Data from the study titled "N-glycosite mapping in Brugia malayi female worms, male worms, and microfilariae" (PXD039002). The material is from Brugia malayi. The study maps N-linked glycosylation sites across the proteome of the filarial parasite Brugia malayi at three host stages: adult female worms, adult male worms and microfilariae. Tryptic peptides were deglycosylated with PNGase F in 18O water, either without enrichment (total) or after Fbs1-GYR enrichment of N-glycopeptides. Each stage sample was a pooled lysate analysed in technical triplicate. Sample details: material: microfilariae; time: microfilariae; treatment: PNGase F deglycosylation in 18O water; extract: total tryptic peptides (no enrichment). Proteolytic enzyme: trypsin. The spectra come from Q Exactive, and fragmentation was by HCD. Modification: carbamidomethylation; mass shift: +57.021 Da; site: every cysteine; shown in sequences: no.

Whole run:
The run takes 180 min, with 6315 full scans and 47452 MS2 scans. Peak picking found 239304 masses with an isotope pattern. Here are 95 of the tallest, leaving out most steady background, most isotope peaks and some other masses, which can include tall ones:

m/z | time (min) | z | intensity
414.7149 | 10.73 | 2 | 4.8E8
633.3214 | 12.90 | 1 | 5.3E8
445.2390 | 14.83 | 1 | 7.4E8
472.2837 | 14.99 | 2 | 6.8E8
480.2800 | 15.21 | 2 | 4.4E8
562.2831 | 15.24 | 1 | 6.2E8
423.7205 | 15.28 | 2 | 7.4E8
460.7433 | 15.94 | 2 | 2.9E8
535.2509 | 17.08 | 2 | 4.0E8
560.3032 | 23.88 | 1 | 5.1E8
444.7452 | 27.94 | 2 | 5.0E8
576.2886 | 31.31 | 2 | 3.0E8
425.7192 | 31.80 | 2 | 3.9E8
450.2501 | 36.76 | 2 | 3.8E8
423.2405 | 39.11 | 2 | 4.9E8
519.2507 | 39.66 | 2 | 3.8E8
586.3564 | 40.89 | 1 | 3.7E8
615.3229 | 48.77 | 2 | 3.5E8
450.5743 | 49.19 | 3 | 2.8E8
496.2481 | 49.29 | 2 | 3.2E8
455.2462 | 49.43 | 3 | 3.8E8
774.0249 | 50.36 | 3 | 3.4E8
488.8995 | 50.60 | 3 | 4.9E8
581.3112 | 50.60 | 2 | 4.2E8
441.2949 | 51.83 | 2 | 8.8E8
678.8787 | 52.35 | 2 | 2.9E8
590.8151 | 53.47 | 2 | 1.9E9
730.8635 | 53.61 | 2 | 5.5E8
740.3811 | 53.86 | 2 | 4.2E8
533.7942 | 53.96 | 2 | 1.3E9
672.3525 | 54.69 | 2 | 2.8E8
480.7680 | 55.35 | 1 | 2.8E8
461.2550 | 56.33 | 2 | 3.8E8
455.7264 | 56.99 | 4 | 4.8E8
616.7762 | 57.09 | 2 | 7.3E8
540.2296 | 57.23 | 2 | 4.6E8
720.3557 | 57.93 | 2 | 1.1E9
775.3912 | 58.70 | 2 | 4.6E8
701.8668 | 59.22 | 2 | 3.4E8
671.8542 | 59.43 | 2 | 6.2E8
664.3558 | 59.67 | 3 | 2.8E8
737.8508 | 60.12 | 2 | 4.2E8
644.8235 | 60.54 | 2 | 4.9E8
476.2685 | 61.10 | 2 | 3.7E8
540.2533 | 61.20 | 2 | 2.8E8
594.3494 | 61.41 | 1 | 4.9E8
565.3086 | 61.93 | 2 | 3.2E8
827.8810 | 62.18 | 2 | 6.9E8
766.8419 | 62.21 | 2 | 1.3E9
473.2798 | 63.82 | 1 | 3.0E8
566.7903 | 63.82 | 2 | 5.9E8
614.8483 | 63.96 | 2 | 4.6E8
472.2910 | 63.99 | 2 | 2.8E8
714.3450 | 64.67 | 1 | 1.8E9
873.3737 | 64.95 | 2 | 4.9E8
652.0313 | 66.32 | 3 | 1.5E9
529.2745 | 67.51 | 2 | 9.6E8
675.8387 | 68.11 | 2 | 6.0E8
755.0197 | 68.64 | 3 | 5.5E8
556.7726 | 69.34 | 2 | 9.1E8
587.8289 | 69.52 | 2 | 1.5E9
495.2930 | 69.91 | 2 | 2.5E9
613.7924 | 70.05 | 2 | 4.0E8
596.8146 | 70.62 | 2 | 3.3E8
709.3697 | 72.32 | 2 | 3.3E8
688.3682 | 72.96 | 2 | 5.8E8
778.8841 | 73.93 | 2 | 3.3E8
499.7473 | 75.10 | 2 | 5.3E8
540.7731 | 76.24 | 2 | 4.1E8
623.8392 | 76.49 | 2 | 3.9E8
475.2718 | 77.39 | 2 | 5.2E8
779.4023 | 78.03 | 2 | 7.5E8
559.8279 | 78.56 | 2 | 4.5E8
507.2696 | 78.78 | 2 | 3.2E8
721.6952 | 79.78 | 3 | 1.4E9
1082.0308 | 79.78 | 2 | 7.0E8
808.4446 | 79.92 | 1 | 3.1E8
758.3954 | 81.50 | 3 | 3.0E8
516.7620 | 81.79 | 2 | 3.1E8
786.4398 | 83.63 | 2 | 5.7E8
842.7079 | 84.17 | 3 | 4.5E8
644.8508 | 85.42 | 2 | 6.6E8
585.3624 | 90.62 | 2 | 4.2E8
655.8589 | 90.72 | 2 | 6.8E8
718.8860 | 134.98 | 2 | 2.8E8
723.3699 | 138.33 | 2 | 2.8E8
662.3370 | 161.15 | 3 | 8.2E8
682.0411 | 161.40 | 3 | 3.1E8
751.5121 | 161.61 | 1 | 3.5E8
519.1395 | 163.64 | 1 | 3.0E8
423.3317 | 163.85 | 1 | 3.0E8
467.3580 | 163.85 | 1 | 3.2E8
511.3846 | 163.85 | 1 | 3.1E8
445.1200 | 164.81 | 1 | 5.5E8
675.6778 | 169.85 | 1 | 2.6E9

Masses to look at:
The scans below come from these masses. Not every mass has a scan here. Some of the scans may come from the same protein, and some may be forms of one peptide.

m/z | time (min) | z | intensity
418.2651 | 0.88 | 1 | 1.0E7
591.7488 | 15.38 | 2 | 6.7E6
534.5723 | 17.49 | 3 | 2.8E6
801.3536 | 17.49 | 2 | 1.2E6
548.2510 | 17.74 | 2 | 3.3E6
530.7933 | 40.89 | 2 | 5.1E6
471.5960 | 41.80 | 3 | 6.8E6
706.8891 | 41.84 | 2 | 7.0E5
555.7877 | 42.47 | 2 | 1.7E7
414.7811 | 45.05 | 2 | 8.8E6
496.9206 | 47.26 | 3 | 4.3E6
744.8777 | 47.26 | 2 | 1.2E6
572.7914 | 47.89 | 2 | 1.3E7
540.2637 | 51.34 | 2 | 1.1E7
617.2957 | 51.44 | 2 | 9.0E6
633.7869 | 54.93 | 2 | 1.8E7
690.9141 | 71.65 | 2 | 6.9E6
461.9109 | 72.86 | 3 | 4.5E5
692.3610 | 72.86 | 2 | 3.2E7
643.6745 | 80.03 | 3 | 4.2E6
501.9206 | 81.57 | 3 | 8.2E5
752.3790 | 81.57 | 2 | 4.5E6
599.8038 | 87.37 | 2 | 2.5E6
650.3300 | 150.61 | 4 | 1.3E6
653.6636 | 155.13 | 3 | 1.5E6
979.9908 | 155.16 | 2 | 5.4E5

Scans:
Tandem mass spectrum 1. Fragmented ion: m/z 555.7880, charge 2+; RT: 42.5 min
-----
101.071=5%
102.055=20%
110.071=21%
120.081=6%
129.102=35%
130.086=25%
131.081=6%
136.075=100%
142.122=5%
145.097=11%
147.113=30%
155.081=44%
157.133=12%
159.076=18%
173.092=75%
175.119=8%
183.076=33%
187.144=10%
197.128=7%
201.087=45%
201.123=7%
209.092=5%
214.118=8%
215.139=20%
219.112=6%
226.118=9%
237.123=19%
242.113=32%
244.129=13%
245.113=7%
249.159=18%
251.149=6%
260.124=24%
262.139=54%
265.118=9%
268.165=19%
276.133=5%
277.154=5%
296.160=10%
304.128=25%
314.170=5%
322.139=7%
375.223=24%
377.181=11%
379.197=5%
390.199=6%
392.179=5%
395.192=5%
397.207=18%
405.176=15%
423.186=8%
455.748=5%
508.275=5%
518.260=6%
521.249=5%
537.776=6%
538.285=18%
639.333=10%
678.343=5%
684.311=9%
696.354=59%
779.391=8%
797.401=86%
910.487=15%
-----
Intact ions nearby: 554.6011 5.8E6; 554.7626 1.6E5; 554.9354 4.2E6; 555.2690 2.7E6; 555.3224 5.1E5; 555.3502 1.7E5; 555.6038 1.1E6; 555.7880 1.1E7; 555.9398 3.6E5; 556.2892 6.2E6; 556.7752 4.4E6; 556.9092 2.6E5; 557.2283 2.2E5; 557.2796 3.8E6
Suggested sequence: EAITGTYIDK, 0.99
Protein: Small ribosomal subunit protein uS17 (bma-rps-11, A0A0J9XUF9)
Assigned peaks: 102.055 -> a1; 129.102 -> y1-H2O; 130.086 -> y1-NH3; 131.081 -> internal-TG-CO; 136.075 -> Y immonium; 147.113 -> y1; 159.076 -> internal-TG; 173.092 -> a2; 183.076 -> b2-H2O; 187.144 -> internal-IT-CO; 197.128 -> internal-IT-H2O; 201.087 -> b2; 215.139 -> internal-IT; 237.123 -> internal-TY-CO; 242.113 -> internal-TGT-H2O; 244.129 -> y2-H2O; 245.113 -> y2-NH3; 249.159 -> internal-YI-CO; 260.124 -> internal-TGT; 262.139 -> y2; 265.118 -> internal-TY; 277.154 -> internal-YI; 296.160 -> b3-H2O; 304.128 -> internal-GTY-H2O; 314.170 -> b3; 322.139 -> internal-GTY; 375.223 -> y3; 390.199 -> y7-H2O^2; 392.179 -> internal-YID; 397.207 -> b4-H2O; 423.186 -> internal-TGTY; 455.748 -> y8^2; 538.285 -> y4; 639.333 -> y5; 678.343 -> y6-H2O; 696.354 -> y6; 779.391 -> y7-H2O; 797.401 -> y7; 910.487 -> y8

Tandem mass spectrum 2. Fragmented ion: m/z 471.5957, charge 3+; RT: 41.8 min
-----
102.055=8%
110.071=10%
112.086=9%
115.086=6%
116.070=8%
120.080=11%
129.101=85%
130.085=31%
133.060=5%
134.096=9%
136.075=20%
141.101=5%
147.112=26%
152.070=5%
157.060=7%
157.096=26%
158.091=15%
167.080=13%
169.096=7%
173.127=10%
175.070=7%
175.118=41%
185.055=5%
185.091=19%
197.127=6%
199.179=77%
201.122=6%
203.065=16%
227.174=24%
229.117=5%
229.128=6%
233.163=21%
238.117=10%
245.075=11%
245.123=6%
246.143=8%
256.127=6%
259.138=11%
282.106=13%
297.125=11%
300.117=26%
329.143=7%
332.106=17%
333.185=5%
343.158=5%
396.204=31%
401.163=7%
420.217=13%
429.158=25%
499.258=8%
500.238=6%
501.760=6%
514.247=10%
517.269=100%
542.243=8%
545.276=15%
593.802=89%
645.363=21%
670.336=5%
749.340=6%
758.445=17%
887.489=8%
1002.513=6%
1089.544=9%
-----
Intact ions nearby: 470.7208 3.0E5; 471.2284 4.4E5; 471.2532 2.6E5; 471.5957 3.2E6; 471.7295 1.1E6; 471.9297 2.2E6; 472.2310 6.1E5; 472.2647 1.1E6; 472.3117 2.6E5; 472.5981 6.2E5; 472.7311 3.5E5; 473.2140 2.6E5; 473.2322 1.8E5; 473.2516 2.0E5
Suggested sequence: ILPSDELKPSASR, 0.99
Protein: Bm10277 (Bm10277, A0A0H5S820)
Assigned peaks: 102.055 -> E immonium; 112.086 -> R-NH3 immonium; 157.096 -> internal-PS-CO; 158.091 -> y1-NH3; 167.080 -> internal-PS-H2O; 175.070 -> internal-SD-CO; 175.118 -> y1; 185.055 -> internal-SD-H2O; 185.091 -> internal-PS; 199.179 -> a2; 203.065 -> internal-SD; 227.174 -> b2; 238.117 -> internal-PSA-H2O; 245.075 -> internal-DE; 245.123 -> y2-NH3; 256.127 -> internal-PSA; 259.138 -> y5^2; 282.106 -> internal-PSD-H2O; 300.117 -> internal-PSD; 332.106 -> internal-SDE; 333.185 -> y3; 343.158 -> internal-PSAS; 396.204 -> y11^3; 420.217 -> y4; 429.158 -> internal-PSDE; 499.258 -> y5-H2O; 500.238 -> y5-NH3; 501.760 -> y9^2; 517.269 -> y5; 542.243 -> internal-PSDEL; 545.276 -> y10^2; 593.802 -> y11^2; 645.363 -> y6; 670.336 -> internal-PSDELK; 758.445 -> y7; 887.489 -> y8; 1002.513 -> y9; 1089.544 -> y10

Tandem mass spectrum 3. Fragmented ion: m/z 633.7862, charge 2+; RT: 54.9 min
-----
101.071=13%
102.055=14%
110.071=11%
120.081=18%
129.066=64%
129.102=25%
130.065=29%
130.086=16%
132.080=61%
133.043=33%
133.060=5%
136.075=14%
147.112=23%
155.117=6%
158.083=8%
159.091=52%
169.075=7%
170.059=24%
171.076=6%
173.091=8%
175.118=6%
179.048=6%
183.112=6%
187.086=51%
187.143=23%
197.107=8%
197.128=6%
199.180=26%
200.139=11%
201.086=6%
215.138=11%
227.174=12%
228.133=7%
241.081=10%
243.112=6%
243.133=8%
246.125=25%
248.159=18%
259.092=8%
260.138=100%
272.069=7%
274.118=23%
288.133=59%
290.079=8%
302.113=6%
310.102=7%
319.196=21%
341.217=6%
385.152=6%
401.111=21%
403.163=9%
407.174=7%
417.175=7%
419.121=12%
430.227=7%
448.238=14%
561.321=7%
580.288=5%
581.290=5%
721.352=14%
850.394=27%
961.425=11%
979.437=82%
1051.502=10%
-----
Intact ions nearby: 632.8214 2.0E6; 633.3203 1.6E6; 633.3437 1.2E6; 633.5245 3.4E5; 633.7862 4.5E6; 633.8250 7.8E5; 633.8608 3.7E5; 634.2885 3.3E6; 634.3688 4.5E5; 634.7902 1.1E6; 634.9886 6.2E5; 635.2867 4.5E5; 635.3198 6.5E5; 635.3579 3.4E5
Suggested sequence: TWEECLEATK, 0.99
Protein: ribonuclease H (Bm4580, A0A0H5RZT3)
Assigned peaks: 102.055 -> E immonium; 129.102 -> y1-H2O; 130.086 -> y1-NH3; 133.043 -> C(cam) immonium; 147.112 -> y1; 159.091 -> W immonium; 248.159 -> y2; 260.138 -> a2; 288.133 -> b2; 319.196 -> y3; 385.152 -> internal-ECL-H2O; 401.111 -> internal-EEC-H2O; 403.163 -> internal-ECL; 417.175 -> b3; 419.121 -> internal-EEC; 430.227 -> y4-H2O; 448.238 -> y4; 561.321 -> y5; 721.352 -> y6; 850.394 -> y7; 961.425 -> y8-H2O; 979.437 -> y8

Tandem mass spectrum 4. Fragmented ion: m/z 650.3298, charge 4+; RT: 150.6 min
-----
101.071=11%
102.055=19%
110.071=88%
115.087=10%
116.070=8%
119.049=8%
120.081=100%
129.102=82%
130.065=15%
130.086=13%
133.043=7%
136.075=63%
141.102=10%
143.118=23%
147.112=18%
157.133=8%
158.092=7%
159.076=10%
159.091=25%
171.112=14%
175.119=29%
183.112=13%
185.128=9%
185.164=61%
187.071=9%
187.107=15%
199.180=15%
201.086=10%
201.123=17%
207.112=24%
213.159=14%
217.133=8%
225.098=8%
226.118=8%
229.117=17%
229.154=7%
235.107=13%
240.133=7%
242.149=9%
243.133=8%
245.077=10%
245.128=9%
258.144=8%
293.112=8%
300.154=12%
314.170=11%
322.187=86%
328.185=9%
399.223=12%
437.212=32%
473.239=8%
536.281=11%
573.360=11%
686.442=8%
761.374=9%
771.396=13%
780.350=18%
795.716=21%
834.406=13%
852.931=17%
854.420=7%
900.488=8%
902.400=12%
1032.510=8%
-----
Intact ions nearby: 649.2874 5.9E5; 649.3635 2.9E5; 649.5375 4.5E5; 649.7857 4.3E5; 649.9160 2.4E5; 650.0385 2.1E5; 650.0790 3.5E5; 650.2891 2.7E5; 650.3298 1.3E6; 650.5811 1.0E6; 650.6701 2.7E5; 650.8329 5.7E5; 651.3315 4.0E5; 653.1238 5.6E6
Suggested sequence: VIDAIKPFIDHYEYLEDVDFR with an M+1 precursor, 0.99
Protein: Torsin (Bm6374, A0A0H5SHH5)
Assigned peaks: 102.055 -> E immonium; 110.071 -> H immonium; 120.081 -> F immonium; 136.075 -> Y immonium; 157.133 -> internal-AI-CO; 158.092 -> y1-NH3; 159.076 -> internal-DA-CO; 175.119 -> y1; 185.128 -> internal-AI; 185.164 -> a2; 187.071 -> internal-DA; 201.123 -> internal-ID-CO; 213.159 -> b2; 217.133 -> internal-PF-CO; 229.117 -> internal-ID; 243.133 -> internal-LE; 245.077 -> internal-ED; 245.128 -> internal-PF; 293.112 -> internal-YE; 300.154 -> internal-IDA; 322.187 -> y2; 328.185 -> b3; 399.223 -> b4; 437.212 -> y3; 473.239 -> internal-PFID; 536.281 -> y4; 771.396 -> b13^2; 780.350 -> y6; 795.716 -> y19^3; 852.931 -> b14^2

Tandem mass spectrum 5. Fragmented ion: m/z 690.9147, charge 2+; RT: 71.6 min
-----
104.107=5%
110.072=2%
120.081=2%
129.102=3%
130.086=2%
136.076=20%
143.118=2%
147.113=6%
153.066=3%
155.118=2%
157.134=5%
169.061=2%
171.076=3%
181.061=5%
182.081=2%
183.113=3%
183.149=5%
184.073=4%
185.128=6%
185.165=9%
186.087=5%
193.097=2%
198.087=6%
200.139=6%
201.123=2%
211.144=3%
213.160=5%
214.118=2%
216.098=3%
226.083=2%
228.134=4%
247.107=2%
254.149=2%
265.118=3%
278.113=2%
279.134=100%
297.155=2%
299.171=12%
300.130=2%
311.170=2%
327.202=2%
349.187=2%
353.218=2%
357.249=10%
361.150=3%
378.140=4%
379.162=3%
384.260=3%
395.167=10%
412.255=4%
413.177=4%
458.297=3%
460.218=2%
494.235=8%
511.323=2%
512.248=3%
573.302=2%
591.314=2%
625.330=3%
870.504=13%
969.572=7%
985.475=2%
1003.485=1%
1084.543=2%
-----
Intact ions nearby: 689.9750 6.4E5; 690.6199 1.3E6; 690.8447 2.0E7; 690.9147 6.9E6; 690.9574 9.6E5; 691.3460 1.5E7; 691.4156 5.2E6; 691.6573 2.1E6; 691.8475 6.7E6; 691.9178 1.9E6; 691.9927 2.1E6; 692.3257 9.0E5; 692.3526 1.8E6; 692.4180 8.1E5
Suggested sequence: LANLVGQNLTPIK, 0.99
Protein: Replication protein A subunit (Bma-sdz-24, A0A0I9N989)
Assigned peaks: 129.102 -> y1-H2O; 130.086 -> y1-NH3; 147.113 -> y1; 157.134 -> a2; 185.128 -> b2; 299.171 -> b3; 300.130 -> internal-GQN; 327.202 -> internal-NLV; 357.249 -> y3; 384.260 -> a4; 412.255 -> b4; 458.297 -> y4; 511.323 -> b5; 870.504 -> y8; 969.572 -> y9

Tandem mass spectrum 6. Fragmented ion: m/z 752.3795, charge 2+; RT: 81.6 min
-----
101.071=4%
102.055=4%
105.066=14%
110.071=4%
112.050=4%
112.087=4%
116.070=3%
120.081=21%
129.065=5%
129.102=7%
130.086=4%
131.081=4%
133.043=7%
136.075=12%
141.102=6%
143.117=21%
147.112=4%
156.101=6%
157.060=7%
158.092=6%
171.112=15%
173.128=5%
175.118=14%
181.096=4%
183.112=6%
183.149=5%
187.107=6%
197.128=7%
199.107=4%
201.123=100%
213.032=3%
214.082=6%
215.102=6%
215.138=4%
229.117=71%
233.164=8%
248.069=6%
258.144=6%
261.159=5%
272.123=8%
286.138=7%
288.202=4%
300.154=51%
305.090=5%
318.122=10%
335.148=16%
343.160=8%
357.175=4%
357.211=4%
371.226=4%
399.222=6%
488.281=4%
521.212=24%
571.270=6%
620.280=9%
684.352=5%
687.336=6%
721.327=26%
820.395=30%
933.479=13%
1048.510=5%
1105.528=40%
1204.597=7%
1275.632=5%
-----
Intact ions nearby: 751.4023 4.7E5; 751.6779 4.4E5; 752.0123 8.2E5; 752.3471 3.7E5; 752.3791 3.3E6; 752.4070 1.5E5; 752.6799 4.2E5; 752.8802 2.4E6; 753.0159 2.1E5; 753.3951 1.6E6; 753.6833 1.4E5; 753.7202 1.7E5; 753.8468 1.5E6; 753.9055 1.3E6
Suggested sequence: DIAVGDIVTVGECR, 0.99
Protein: Small ribosomal subunit protein uS17 (bma-rps-11, A0A0J9XUF9)
Assigned peaks: 102.055 -> E immonium; 112.087 -> R-NH3 immonium; 133.043 -> C(cam) immonium; 143.117 -> internal-AV-CO; 158.092 -> y1-NH3; 171.112 -> internal-AV; 175.118 -> y1; 201.123 -> a2; 229.117 -> b2; 258.144 -> internal-TVG; 272.123 -> internal-VGD; 286.138 -> internal-GDI; 300.154 -> b3; 318.122 -> y2-NH3; 335.148 -> y2; 343.160 -> internal-AVGD; 357.211 -> internal-VTVG; 371.226 -> a4; 399.222 -> b4; 521.212 -> y4; 571.270 -> b6; 620.280 -> y5; 684.352 -> b7; 721.327 -> y6; 820.395 -> y7; 933.479 -> y8; 1048.510 -> y9; 1105.528 -> y10; 1204.597 -> y11; 1275.632 -> y12

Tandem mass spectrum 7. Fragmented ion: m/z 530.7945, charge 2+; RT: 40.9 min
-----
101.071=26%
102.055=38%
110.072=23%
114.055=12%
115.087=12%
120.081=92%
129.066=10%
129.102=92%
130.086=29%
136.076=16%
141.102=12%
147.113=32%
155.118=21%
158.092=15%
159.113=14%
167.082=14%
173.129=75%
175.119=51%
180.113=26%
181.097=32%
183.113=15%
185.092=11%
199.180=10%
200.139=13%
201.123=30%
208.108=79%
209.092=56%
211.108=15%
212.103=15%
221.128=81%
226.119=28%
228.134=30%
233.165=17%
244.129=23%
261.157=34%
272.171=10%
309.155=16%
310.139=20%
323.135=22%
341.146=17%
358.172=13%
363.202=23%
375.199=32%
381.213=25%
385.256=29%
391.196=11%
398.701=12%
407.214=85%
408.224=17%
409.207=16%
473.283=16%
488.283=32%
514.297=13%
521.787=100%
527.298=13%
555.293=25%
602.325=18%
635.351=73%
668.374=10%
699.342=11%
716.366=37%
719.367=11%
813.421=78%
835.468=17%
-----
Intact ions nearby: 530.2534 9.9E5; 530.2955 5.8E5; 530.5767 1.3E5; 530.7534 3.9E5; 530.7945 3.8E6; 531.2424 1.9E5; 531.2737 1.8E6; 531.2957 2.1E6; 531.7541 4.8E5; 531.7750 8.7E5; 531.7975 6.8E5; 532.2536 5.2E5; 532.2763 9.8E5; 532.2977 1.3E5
Suggested sequence: QPTVFLNNK, 0.99
Protein: Small ribosomal subunit protein uS17 (bma-rps-11, A0A0J9XUF9)
Assigned peaks: 101.071 -> a1; 120.081 -> F immonium; 129.102 -> y1-H2O; 130.086 -> y1-NH3; 147.113 -> y1; 173.129 -> internal-TV-CO; 183.113 -> internal-TV-H2O; 200.139 -> internal-LN-CO; 201.123 -> internal-TV; 208.108 -> b2-H2O; 209.092 -> b2-NH3; 226.119 -> b2; 228.134 -> internal-LN; 244.129 -> y2-NH3; 261.157 -> y2; 309.155 -> b3-H2O; 310.139 -> b3-NH3; 358.172 -> y3-NH3; 375.199 -> y3; 408.224 -> b4-H2O; 409.207 -> b4-NH3; 488.283 -> y4; 521.787 -> parent-H2O^2; 555.293 -> b5-H2O; 635.351 -> y5; 668.374 -> b6-H2O; 835.468 -> y7

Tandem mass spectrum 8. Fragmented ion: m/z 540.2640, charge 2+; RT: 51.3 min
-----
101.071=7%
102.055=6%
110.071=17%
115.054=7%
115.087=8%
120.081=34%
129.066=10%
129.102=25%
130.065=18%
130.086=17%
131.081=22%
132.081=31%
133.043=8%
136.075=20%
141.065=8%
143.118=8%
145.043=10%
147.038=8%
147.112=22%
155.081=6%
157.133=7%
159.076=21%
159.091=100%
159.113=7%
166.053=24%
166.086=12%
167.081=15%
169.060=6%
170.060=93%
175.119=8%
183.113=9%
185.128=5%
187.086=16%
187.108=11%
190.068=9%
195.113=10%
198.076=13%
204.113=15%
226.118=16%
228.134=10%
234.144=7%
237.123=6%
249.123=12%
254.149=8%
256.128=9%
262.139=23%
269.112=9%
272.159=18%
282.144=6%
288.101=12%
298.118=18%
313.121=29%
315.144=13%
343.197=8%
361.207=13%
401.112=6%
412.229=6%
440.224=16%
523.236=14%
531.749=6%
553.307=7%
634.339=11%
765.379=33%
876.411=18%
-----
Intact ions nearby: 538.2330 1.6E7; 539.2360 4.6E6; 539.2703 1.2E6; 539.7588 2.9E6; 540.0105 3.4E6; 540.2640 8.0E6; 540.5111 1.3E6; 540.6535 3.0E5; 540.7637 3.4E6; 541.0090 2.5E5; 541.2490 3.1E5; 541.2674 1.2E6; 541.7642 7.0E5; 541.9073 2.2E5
Suggested sequence: WQMSSVVDK, 0.99
Protein: Bm10277 (Bm10277, A0A0H5S820)
Assigned peaks: 101.071 -> Q immonium; 129.102 -> y1-H2O; 130.086 -> y1-NH3; 147.112 -> y1; 159.091 -> W immonium; 262.139 -> y2; 298.118 -> b2-NH3; 315.144 -> b2; 343.197 -> y3-H2O; 361.207 -> y3; 531.749 -> parent-NH3^2; 634.339 -> y6; 765.379 -> y7; 876.411 -> y8-NH3

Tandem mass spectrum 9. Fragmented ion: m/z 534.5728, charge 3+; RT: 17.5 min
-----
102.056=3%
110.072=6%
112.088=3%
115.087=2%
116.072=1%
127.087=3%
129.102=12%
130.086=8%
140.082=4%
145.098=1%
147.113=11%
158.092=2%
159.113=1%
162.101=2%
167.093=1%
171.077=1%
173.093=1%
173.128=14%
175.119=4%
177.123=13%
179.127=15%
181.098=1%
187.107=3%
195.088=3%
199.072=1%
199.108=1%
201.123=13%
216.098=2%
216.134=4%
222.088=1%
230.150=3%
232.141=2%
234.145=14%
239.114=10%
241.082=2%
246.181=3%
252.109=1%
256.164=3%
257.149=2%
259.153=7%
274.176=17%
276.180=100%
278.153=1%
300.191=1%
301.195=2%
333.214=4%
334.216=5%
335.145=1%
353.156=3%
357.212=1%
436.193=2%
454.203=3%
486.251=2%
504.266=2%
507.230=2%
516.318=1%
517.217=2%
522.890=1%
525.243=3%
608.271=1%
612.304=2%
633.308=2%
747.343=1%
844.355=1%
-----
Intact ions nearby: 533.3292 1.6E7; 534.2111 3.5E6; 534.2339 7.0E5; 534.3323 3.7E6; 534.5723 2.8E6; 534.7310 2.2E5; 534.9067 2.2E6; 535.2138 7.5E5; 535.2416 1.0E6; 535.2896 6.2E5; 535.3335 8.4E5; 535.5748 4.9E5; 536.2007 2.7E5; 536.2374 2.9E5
Suggested sequence: THNTATDNNEEEVK, 0.99
Protein: ribonuclease H (Bm4580, A0A0H5RZT3)
Assigned peaks: 102.056 -> E immonium; 110.072 -> H immonium; 129.102 -> y1-H2O; 130.086 -> y1-NH3; 147.113 -> y1; 239.114 -> b2; 246.181 -> y2; 335.145 -> b3-H2O; 353.156 -> b3; 357.212 -> y3-H2O; 436.193 -> b4-H2O; 454.203 -> b4; 486.251 -> y4-H2O; 504.266 -> y4; 507.230 -> b5-H2O; 525.243 -> b5; 633.308 -> y5

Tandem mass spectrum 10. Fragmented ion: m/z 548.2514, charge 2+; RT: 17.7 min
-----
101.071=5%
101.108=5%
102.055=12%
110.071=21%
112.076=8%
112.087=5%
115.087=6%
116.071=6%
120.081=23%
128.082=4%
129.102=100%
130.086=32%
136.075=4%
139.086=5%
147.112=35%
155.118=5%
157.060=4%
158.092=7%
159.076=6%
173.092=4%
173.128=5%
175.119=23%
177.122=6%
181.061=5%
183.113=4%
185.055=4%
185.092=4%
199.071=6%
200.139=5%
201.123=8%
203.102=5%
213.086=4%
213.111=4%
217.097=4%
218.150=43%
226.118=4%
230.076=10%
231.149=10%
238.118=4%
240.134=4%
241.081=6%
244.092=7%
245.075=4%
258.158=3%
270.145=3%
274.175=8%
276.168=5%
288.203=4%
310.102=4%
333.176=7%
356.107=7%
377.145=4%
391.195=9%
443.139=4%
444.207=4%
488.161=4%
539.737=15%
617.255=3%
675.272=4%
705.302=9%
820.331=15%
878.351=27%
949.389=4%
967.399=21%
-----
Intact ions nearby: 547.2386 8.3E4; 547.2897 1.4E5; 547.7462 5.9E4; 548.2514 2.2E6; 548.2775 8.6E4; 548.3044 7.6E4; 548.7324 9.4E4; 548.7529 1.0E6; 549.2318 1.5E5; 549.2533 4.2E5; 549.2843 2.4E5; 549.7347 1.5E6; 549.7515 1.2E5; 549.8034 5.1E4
Suggested sequence: KFDNEEDAK, 0.99
Protein: ribonuclease H (Bm4580, A0A0H5RZT3)
Assigned peaks: 101.108 -> a1; 102.055 -> E immonium; 120.081 -> F immonium; 129.102 -> y1-H2O; 130.086 -> y1-NH3; 147.112 -> y1; 200.139 -> y2-H2O; 201.123 -> y2-NH3; 218.150 -> y2; 230.076 -> internal-DN; 244.092 -> internal-NE; 245.075 -> internal-ED; 258.158 -> b2-H2O; 276.168 -> b2; 333.176 -> y3; 377.145 -> internal-FDN; 391.195 -> b3; 444.207 -> y4-H2O; 488.161 -> internal-DNEE; 539.737 -> parent-NH3^2; 617.255 -> b5-NH3; 705.302 -> y6; 820.331 -> y7; 878.351 -> b7; 949.389 -> b8; 967.399 -> y8

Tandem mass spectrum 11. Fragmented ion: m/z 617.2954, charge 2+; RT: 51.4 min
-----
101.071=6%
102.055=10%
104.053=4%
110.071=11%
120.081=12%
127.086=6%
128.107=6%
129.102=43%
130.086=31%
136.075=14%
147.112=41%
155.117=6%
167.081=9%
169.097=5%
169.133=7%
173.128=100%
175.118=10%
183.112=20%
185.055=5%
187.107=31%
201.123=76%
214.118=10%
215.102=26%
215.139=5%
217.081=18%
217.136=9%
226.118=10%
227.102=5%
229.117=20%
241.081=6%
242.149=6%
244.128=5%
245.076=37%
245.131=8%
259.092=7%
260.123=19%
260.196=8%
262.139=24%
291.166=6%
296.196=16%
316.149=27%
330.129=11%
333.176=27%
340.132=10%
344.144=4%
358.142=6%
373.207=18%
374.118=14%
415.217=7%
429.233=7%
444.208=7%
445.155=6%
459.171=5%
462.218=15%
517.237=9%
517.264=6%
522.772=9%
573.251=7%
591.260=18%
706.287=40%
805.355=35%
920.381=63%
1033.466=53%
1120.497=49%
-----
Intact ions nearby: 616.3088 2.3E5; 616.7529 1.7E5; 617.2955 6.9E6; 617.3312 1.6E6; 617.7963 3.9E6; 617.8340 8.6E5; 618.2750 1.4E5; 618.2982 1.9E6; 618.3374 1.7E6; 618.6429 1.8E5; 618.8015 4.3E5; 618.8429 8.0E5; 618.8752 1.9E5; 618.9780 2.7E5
Suggested sequence: ISLDVDEEADK, 0.99
Protein: ribonuclease H (Bm4580, A0A0H5RZT3)
Assigned peaks: 102.055 -> E immonium; 129.102 -> y1-H2O; 130.086 -> y1-NH3; 147.112 -> y1; 173.128 -> a2; 183.112 -> b2-H2O; 187.107 -> internal-DV-CO; 201.123 -> b2; 215.102 -> internal-DV; 217.081 -> internal-DE-CO; 229.117 -> internal-LD; 241.081 -> internal-EE-H2O; 244.128 -> y2-H2O; 245.076 -> internal-DE; 259.092 -> internal-EE; 262.139 -> y2; 296.196 -> b3-H2O; 316.149 -> y3-NH3; 330.129 -> internal-DVD; 333.176 -> y3; 344.144 -> internal-VDE; 374.118 -> internal-DEE; 415.217 -> internal-SLDV; 429.233 -> b4; 444.208 -> y4-H2O; 445.155 -> internal-DEEA; 459.171 -> internal-DVDE; 462.218 -> y4; 517.237 -> y9^2; 573.251 -> y5-H2O; 591.260 -> y5; 706.287 -> y6; 805.355 -> y7; 920.381 -> y8; 1033.466 -> y9; 1120.497 -> y10

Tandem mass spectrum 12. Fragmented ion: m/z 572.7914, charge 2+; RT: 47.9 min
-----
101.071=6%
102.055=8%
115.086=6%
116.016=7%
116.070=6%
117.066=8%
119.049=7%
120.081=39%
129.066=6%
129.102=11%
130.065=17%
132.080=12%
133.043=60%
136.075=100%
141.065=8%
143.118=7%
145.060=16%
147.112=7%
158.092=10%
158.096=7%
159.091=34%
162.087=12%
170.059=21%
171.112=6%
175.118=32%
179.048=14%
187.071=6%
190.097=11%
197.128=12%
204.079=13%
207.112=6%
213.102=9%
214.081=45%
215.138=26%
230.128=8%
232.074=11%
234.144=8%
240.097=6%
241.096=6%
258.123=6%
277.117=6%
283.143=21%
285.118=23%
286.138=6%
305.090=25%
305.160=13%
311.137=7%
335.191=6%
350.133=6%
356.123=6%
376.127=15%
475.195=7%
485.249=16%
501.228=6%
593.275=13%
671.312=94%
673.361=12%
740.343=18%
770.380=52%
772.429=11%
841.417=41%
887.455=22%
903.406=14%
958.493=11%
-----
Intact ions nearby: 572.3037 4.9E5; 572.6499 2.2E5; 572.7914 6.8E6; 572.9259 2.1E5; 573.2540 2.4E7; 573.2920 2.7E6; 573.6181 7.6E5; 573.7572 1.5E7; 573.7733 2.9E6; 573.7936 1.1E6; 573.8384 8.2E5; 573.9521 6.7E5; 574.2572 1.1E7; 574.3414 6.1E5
Suggested sequence: WADVQEQIR, 0.90
Protein: ribonuclease H (Bm4580, A0A0H5RZT3)
Assigned peaks: 101.071 -> Q immonium; 102.055 -> E immonium; 158.092 -> y1-NH3; 159.091 -> W immonium; 175.118 -> y1; 230.128 -> a2; 258.123 -> b2; 673.361 -> y5; 772.429 -> y6; 887.455 -> y7; 958.493 -> y8

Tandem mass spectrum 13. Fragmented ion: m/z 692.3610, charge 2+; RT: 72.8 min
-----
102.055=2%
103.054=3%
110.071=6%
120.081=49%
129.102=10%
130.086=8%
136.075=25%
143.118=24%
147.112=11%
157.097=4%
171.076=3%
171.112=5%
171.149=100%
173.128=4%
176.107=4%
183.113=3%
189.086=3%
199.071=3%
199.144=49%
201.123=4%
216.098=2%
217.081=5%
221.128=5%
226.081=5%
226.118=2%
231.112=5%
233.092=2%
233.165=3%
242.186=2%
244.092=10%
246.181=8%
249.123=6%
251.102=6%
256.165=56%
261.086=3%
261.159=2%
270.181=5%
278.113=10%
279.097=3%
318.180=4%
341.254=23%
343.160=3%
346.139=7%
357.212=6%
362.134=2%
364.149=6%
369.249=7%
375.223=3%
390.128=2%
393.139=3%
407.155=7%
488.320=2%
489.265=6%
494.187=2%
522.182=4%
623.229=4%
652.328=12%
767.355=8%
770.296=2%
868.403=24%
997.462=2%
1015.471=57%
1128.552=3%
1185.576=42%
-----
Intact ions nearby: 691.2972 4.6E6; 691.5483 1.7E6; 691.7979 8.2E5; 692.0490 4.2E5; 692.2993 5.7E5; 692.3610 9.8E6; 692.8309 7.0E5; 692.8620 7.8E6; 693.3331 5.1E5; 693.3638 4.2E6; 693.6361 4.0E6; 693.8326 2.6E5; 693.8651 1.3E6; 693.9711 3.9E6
Suggested sequence: VVGIFTDYNEVK, 0.99
Protein: ribonuclease H (Bm4580, A0A0H5RZT3)
Assigned peaks: 102.055 -> E immonium; 120.081 -> F immonium; 129.102 -> y1-H2O; 130.086 -> y1-NH3; 136.075 -> Y immonium; 143.118 -> internal-GI-CO; 147.112 -> y1; 157.097 -> internal-VG; 171.112 -> internal-GI; 171.149 -> a2; 189.086 -> internal-TD-CO; 199.071 -> internal-TD-H2O; 199.144 -> b2; 216.098 -> internal-NE-CO; 217.081 -> internal-TD; 221.128 -> internal-FT-CO; 226.081 -> internal-NE-H2O; 231.112 -> internal-FT-H2O; 233.165 -> internal-IF-CO; 244.092 -> internal-NE; 246.181 -> y2; 249.123 -> internal-FT; 251.102 -> internal-DY-CO; 256.165 -> b3; 261.159 -> internal-IF; 270.181 -> internal-VGI; 278.113 -> internal-YN; 279.097 -> internal-DY; 318.180 -> internal-GIF; 341.254 -> a4; 343.160 -> internal-NEV; 346.139 -> internal-FTD-H2O; 357.212 -> y3-H2O; 364.149 -> internal-FTD; 369.249 -> b4; 375.223 -> y3; 393.139 -> internal-DYN; 407.155 -> internal-YNE; 489.265 -> y4; 494.187 -> internal-TDYN; 522.182 -> internal-DYNE; 652.328 -> y5; 767.355 -> y6; 868.403 -> y7; 997.462 -> y8-H2O; 1015.471 -> y8; 1128.552 -> y9; 1185.576 -> y10

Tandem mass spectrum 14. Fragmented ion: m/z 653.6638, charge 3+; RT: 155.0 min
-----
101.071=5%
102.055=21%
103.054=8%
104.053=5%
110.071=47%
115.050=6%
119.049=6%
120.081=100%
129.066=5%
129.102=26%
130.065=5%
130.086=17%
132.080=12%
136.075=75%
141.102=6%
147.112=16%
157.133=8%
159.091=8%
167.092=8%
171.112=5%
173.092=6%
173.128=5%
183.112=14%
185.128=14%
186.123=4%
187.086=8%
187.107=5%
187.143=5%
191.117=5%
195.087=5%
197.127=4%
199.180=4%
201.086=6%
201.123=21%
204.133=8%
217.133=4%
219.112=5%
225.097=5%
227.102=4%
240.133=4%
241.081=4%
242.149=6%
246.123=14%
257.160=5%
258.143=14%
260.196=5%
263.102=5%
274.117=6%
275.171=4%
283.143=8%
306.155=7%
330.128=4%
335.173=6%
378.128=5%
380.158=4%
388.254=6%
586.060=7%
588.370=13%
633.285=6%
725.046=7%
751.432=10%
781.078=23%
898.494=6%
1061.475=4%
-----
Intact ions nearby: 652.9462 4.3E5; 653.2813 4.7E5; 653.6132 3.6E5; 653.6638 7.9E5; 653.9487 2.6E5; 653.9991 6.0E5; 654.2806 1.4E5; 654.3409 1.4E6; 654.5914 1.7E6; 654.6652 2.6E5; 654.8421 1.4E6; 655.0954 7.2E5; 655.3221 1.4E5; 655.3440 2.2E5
Suggested sequence: IAAFDDVAEEFYSIIQK, 0.99
Protein: Replication protein A subunit (Bma-sdz-24, A0A0I9N989)
Assigned peaks: 101.071 -> Q immonium; 102.055 -> E immonium; 120.081 -> F immonium; 129.102 -> y1-H2O; 130.086 -> y1-NH3; 136.075 -> Y immonium; 147.112 -> y1; 157.133 -> a2; 171.112 -> internal-VA; 173.092 -> internal-AE-CO; 173.128 -> internal-SI-CO; 183.112 -> internal-SI-H2O; 185.128 -> b2; 191.117 -> internal-AF-CO; 201.086 -> internal-AE; 201.123 -> internal-SI; 219.112 -> internal-AF; 242.149 -> internal-IQ; 257.160 -> y2-H2O; 258.143 -> y2-NH3; 263.102 -> internal-FD; 275.171 -> y2; 330.128 -> internal-DDV; 378.128 -> internal-FDD; 388.254 -> y3; 588.370 -> y5; 633.285 -> b6; 751.432 -> y6; 898.494 -> y7; 1061.475 -> b10

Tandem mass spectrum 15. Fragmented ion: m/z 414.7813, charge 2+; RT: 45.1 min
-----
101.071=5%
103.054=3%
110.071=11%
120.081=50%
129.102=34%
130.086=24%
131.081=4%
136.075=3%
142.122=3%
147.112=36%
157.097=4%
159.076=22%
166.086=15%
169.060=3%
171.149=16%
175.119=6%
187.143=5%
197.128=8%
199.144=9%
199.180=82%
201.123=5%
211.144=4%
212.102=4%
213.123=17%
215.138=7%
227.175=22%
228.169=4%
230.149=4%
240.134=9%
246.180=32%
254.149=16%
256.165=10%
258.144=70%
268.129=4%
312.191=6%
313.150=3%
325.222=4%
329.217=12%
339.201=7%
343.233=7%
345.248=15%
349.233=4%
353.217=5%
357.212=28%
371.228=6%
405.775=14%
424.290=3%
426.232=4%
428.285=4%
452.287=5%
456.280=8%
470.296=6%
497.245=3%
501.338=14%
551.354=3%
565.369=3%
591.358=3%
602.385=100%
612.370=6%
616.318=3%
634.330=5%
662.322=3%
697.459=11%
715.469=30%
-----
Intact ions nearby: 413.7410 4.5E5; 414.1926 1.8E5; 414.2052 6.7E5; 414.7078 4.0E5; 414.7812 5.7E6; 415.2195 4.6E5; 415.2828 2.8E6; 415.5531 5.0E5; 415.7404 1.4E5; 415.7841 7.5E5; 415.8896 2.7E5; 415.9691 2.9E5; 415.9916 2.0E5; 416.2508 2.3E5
Suggested sequence: ILTGVVVK, 0.95
Protein: Small ribosomal subunit protein uS17 (bma-rps-11, A0A0J9XUF9)
Assigned peaks: 129.102 -> y1-H2O; 130.086 -> y1-NH3; 131.081 -> internal-TG-CO; 147.112 -> y1; 157.097 -> internal-GV; 159.076 -> internal-TG; 171.149 -> internal-VV-CO; 187.143 -> internal-LT-CO; 197.128 -> internal-LT-H2O; 199.144 -> internal-VV; 199.180 -> a2; 215.138 -> internal-LT; 227.175 -> b2; 228.169 -> y2-H2O; 240.134 -> internal-TGV-H2O; 246.180 -> y2; 256.165 -> internal-GVV; 258.144 -> internal-TGV; 345.248 -> y3; 349.233 -> y7-H2O^2; 357.212 -> internal-TGVV; 371.228 -> internal-LTGV; 405.775 -> parent-H2O^2; 501.338 -> y5; 565.369 -> b6-H2O; 602.385 -> y6; 697.459 -> y7-H2O; 715.469 -> y7

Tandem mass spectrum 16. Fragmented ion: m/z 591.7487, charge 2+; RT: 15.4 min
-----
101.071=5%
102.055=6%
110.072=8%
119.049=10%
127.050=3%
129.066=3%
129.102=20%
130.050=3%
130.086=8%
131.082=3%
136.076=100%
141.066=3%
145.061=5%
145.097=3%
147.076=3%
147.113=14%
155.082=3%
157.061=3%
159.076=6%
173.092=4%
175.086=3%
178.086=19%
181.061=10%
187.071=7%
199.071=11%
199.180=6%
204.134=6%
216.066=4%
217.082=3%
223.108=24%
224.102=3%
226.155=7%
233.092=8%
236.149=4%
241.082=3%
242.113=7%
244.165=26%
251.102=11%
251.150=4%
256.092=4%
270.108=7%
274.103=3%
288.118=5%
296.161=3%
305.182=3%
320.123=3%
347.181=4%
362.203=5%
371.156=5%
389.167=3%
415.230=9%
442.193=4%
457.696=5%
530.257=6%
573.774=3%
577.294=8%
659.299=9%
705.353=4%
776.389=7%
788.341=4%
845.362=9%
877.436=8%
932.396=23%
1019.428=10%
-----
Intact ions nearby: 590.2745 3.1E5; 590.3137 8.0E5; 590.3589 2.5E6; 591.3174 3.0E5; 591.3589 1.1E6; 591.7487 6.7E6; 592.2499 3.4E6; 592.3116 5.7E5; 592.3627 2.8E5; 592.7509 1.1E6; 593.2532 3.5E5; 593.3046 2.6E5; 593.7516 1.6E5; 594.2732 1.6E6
Suggested sequence: YSSGEEDGNPK, 0.99
Protein: ribonuclease H (Bm4580, A0A0H5RZT3)
Assigned peaks: 102.055 -> E immonium; 127.050 -> internal-SG-H2O; 129.102 -> y1-H2O; 130.086 -> y1-NH3; 136.076 -> Y immonium; 145.061 -> internal-SG; 147.113 -> y1; 159.076 -> internal-GE-CO; 187.071 -> internal-GE; 223.108 -> a2; 226.155 -> y2-H2O; 233.092 -> b2-H2O; 244.165 -> y2; 251.102 -> b2; 256.092 -> internal-SGE-H2O; 274.103 -> internal-SGE; 320.123 -> b3-H2O; 415.230 -> y4; 457.696 -> y9-H2O^2; 530.257 -> y5; 659.299 -> y6; 788.341 -> y7; 845.362 -> y8; 932.396 -> y9; 1019.428 -> y10

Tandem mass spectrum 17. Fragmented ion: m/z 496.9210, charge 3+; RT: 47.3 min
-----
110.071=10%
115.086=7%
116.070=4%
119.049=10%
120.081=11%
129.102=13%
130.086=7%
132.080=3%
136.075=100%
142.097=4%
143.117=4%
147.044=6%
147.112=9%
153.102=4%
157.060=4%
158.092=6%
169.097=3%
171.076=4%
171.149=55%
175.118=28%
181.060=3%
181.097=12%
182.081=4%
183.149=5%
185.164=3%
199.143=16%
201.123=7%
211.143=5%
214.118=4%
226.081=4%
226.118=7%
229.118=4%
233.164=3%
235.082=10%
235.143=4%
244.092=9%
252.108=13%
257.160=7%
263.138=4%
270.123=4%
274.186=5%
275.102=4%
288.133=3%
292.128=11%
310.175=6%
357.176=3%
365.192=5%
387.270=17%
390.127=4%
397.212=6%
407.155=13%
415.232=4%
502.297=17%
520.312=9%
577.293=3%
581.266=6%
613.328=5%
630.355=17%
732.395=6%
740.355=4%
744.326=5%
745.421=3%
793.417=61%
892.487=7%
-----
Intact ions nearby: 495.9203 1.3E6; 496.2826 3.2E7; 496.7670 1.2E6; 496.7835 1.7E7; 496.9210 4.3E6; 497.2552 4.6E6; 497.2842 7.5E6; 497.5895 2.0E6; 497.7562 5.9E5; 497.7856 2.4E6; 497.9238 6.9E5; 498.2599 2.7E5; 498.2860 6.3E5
Suggested sequence: NHITDYPQPLYK, 0.99
Protein: ribonuclease H (Bm4580, A0A0H5RZT3)
Assigned peaks: 110.071 -> H immonium; 129.102 -> y1-H2O; 130.086 -> y1-NH3; 136.075 -> Y immonium; 147.112 -> y1; 235.082 -> b2-NH3; 252.108 -> b2; 310.175 -> y2; 365.192 -> b3; 520.312 -> y4; 581.266 -> b5; 744.326 -> b6; 745.421 -> y6

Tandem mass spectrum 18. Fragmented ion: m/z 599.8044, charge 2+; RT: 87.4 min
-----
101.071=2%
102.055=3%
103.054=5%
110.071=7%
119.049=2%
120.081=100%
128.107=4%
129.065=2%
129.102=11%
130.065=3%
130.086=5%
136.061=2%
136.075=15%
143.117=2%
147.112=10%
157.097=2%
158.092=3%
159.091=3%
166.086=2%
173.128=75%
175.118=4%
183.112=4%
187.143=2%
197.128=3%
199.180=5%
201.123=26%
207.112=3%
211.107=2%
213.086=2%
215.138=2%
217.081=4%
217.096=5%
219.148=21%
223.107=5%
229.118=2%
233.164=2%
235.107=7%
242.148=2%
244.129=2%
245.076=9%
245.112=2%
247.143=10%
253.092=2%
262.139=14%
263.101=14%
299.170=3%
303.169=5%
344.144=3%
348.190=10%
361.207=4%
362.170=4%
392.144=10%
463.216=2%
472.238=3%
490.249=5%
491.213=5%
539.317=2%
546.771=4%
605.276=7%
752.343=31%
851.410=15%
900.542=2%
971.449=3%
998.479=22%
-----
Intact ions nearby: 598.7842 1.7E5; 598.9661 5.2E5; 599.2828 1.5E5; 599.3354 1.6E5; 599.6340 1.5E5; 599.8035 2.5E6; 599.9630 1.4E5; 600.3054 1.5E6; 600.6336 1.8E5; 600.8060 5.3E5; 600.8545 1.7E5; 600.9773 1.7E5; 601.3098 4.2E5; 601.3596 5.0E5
Suggested sequence: SLFVFDEVDK, 0.99
Protein: Torsin (Bm6374, A0A0H5SHH5)
Assigned peaks: 102.055 -> E immonium; 120.081 -> F immonium; 129.102 -> y1-H2O; 130.086 -> y1-NH3; 147.112 -> y1; 173.128 -> a2; 183.112 -> b2-H2O; 201.123 -> b2; 211.107 -> internal-EV-H2O; 217.081 -> internal-DE-CO; 219.148 -> internal-FV-CO; 229.118 -> internal-EV; 235.107 -> internal-FD-CO; 244.129 -> y2-H2O; 245.076 -> internal-DE; 245.112 -> y2-NH3; 247.143 -> internal-FV; 262.139 -> y2; 263.101 -> internal-FD; 344.144 -> internal-DEV; 348.190 -> b3; 361.207 -> y3; 362.170 -> internal-VFD; 392.144 -> internal-FDE; 472.238 -> y4-H2O; 490.249 -> y4; 491.213 -> internal-VFDE; 605.276 -> y5; 752.343 -> y6; 851.410 -> y7; 998.479 -> y8

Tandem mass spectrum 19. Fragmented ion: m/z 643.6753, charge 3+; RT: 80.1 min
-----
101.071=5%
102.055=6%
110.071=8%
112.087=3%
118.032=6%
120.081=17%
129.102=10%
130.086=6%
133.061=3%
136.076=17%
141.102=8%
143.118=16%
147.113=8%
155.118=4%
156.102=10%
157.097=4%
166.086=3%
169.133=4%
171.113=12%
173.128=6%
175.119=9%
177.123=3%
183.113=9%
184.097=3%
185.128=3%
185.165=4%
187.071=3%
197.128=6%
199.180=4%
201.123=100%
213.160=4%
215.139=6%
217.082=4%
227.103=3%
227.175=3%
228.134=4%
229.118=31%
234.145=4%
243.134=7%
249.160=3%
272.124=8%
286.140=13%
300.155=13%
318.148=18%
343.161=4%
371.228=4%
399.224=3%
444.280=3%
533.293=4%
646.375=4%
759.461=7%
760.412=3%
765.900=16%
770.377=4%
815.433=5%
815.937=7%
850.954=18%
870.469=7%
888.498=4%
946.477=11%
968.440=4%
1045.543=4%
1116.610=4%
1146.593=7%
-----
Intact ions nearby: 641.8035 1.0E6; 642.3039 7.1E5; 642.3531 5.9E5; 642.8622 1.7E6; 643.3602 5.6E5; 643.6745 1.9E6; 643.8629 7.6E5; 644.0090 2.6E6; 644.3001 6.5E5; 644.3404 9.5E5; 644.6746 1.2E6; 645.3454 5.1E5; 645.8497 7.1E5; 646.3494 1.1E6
Relative to scan 6, the neutral mass is about 425.26 Da heavier. Recurring here: that scan's b2, b3 and b4. Moved by the same mass: that scan's y2 to 760.412 (y6 here), y4 to 946.477 (y8 here), y5 to 1045.543 (y9 here), y6 to 1146.593 (y10 here).
Suggested sequence: DIAVGDIVTVGECRPLSK, 0.99
Protein: Small ribosomal subunit protein uS17 (bma-rps-11, A0A0J9XUF9)
Assigned peaks: 102.055 -> E immonium; 112.087 -> R-NH3 immonium; 129.102 -> y1-H2O; 130.086 -> y1-NH3; 143.118 -> internal-AV-CO; 147.113 -> y1; 157.097 -> internal-VG; 171.113 -> internal-AV; 185.128 -> internal-IA; 185.165 -> internal-IV-CO; 187.071 -> internal-GE; 201.123 -> a2; 213.160 -> internal-IV; 228.134 -> internal-AVG; 229.118 -> b2; 234.145 -> y2; 272.124 -> internal-VGD; 286.140 -> internal-GDI; 300.155 -> b3; 343.161 -> internal-AVGD; 371.228 -> a4; 399.224 -> b4; 444.280 -> y4; 760.412 -> y6; 765.900 -> y14^2; 815.433 -> y15^2; 815.937 -> y15^2 M+1; 850.954 -> y16^2; 946.477 -> y8; 1045.543 -> y9; 1146.593 -> y10

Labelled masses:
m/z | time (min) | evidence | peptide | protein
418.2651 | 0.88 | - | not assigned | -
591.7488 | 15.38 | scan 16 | YSSGEEDGNPK | ribonuclease H (A0A0H5RZT3)
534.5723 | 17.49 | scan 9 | THNTATDNNEEEVK | ribonuclease H (A0A0H5RZT3)
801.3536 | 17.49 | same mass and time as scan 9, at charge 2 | THNTATDNNEEEVK | ribonuclease H (A0A0H5RZT3)
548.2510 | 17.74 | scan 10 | KFDNEEDAK | ribonuclease H (A0A0H5RZT3)
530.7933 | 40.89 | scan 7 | QPTVFLNNK | bma-rps-11
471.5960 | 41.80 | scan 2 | ILPSDELKPSASR | Bm10277 (A0A0H5S820)
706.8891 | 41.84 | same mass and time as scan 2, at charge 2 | ILPSDELKPSASR | Bm10277 (A0A0H5S820)
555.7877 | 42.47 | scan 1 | EAITGTYIDK | bma-rps-11
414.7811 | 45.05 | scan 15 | ILTGVVVK | bma-rps-11
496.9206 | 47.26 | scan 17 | NHITDYPQPLYK | ribonuclease H (A0A0H5RZT3)
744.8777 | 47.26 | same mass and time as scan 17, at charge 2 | NHITDYPQPLYK | ribonuclease H (A0A0H5RZT3)
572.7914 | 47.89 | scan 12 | WADVQEQIR | ribonuclease H (A0A0H5RZT3)
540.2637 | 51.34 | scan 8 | WQMSSVVDK | Bm10277 (A0A0H5S820)
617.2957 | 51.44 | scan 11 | ISLDVDEEADK | ribonuclease H (A0A0H5RZT3)
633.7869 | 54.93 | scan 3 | TWEECLEATK | ribonuclease H (A0A0H5RZT3)
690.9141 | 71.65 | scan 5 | LANLVGQNLTPIK | Bma-sdz-24
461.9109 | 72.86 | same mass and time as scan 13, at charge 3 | VVGIFTDYNEVK | ribonuclease H (A0A0H5RZT3)
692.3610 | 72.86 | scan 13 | VVGIFTDYNEVK | ribonuclease H (A0A0H5RZT3)
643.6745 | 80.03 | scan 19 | DIAVGDIVTVGECRPLSK | bma-rps-11
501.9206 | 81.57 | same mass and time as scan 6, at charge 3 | DIAVGDIVTVGECR | bma-rps-11
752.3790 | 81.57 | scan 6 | DIAVGDIVTVGECR | bma-rps-11
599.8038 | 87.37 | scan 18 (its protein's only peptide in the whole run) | SLFVFDEVDK | Torsin (A0A0H5SHH5) (rests on one peptide)
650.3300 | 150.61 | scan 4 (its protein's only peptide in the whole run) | VIDAIKPFIDHYEYLEDVDFR with an M+1 precursor | Torsin (A0A0H5SHH5) (rests on one peptide)
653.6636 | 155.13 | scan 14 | IAAFDDVAEEFYSIIQK | Bma-sdz-24
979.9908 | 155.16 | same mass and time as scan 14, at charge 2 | IAAFDDVAEEFYSIIQK | Bma-sdz-24

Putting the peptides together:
- Scans 1, 6, 7, 15 and 19: 5 peptides of Small ribosomal subunit protein uS17 (bma-rps-11, A0A0J9XUF9). These scans cover residues 12-20, 49-58, 72-79 and 119-136 of its 158 residues.
- Scans 2 and 8: 2 peptides of Bm10277 (Bm10277, A0A0H5S820). These scans cover residues 12-20 and 57-69 of its 252 residues.
- Scans 3, 9, 10, 11, 12, 13, 16 and 17: 8 peptides of ribonuclease H (Bm4580, A0A0H5RZT3). These scans cover residues 21-29, 57-67, 76-99, 114-124, 128-141, 173-182 and 191-199 of its 234 residues.
- Scans 4 and 18: 2 peptides of Torsin (Bm6374, A0A0H5SHH5). These scans cover residues 170-179 and 184-204 of its 354 residues.
- Scans 5 and 14: 2 peptides of Replication protein A subunit (Bma-sdz-24, A0A0I9N989). These scans cover residues 169-181 and 229-245 of its 613 residues.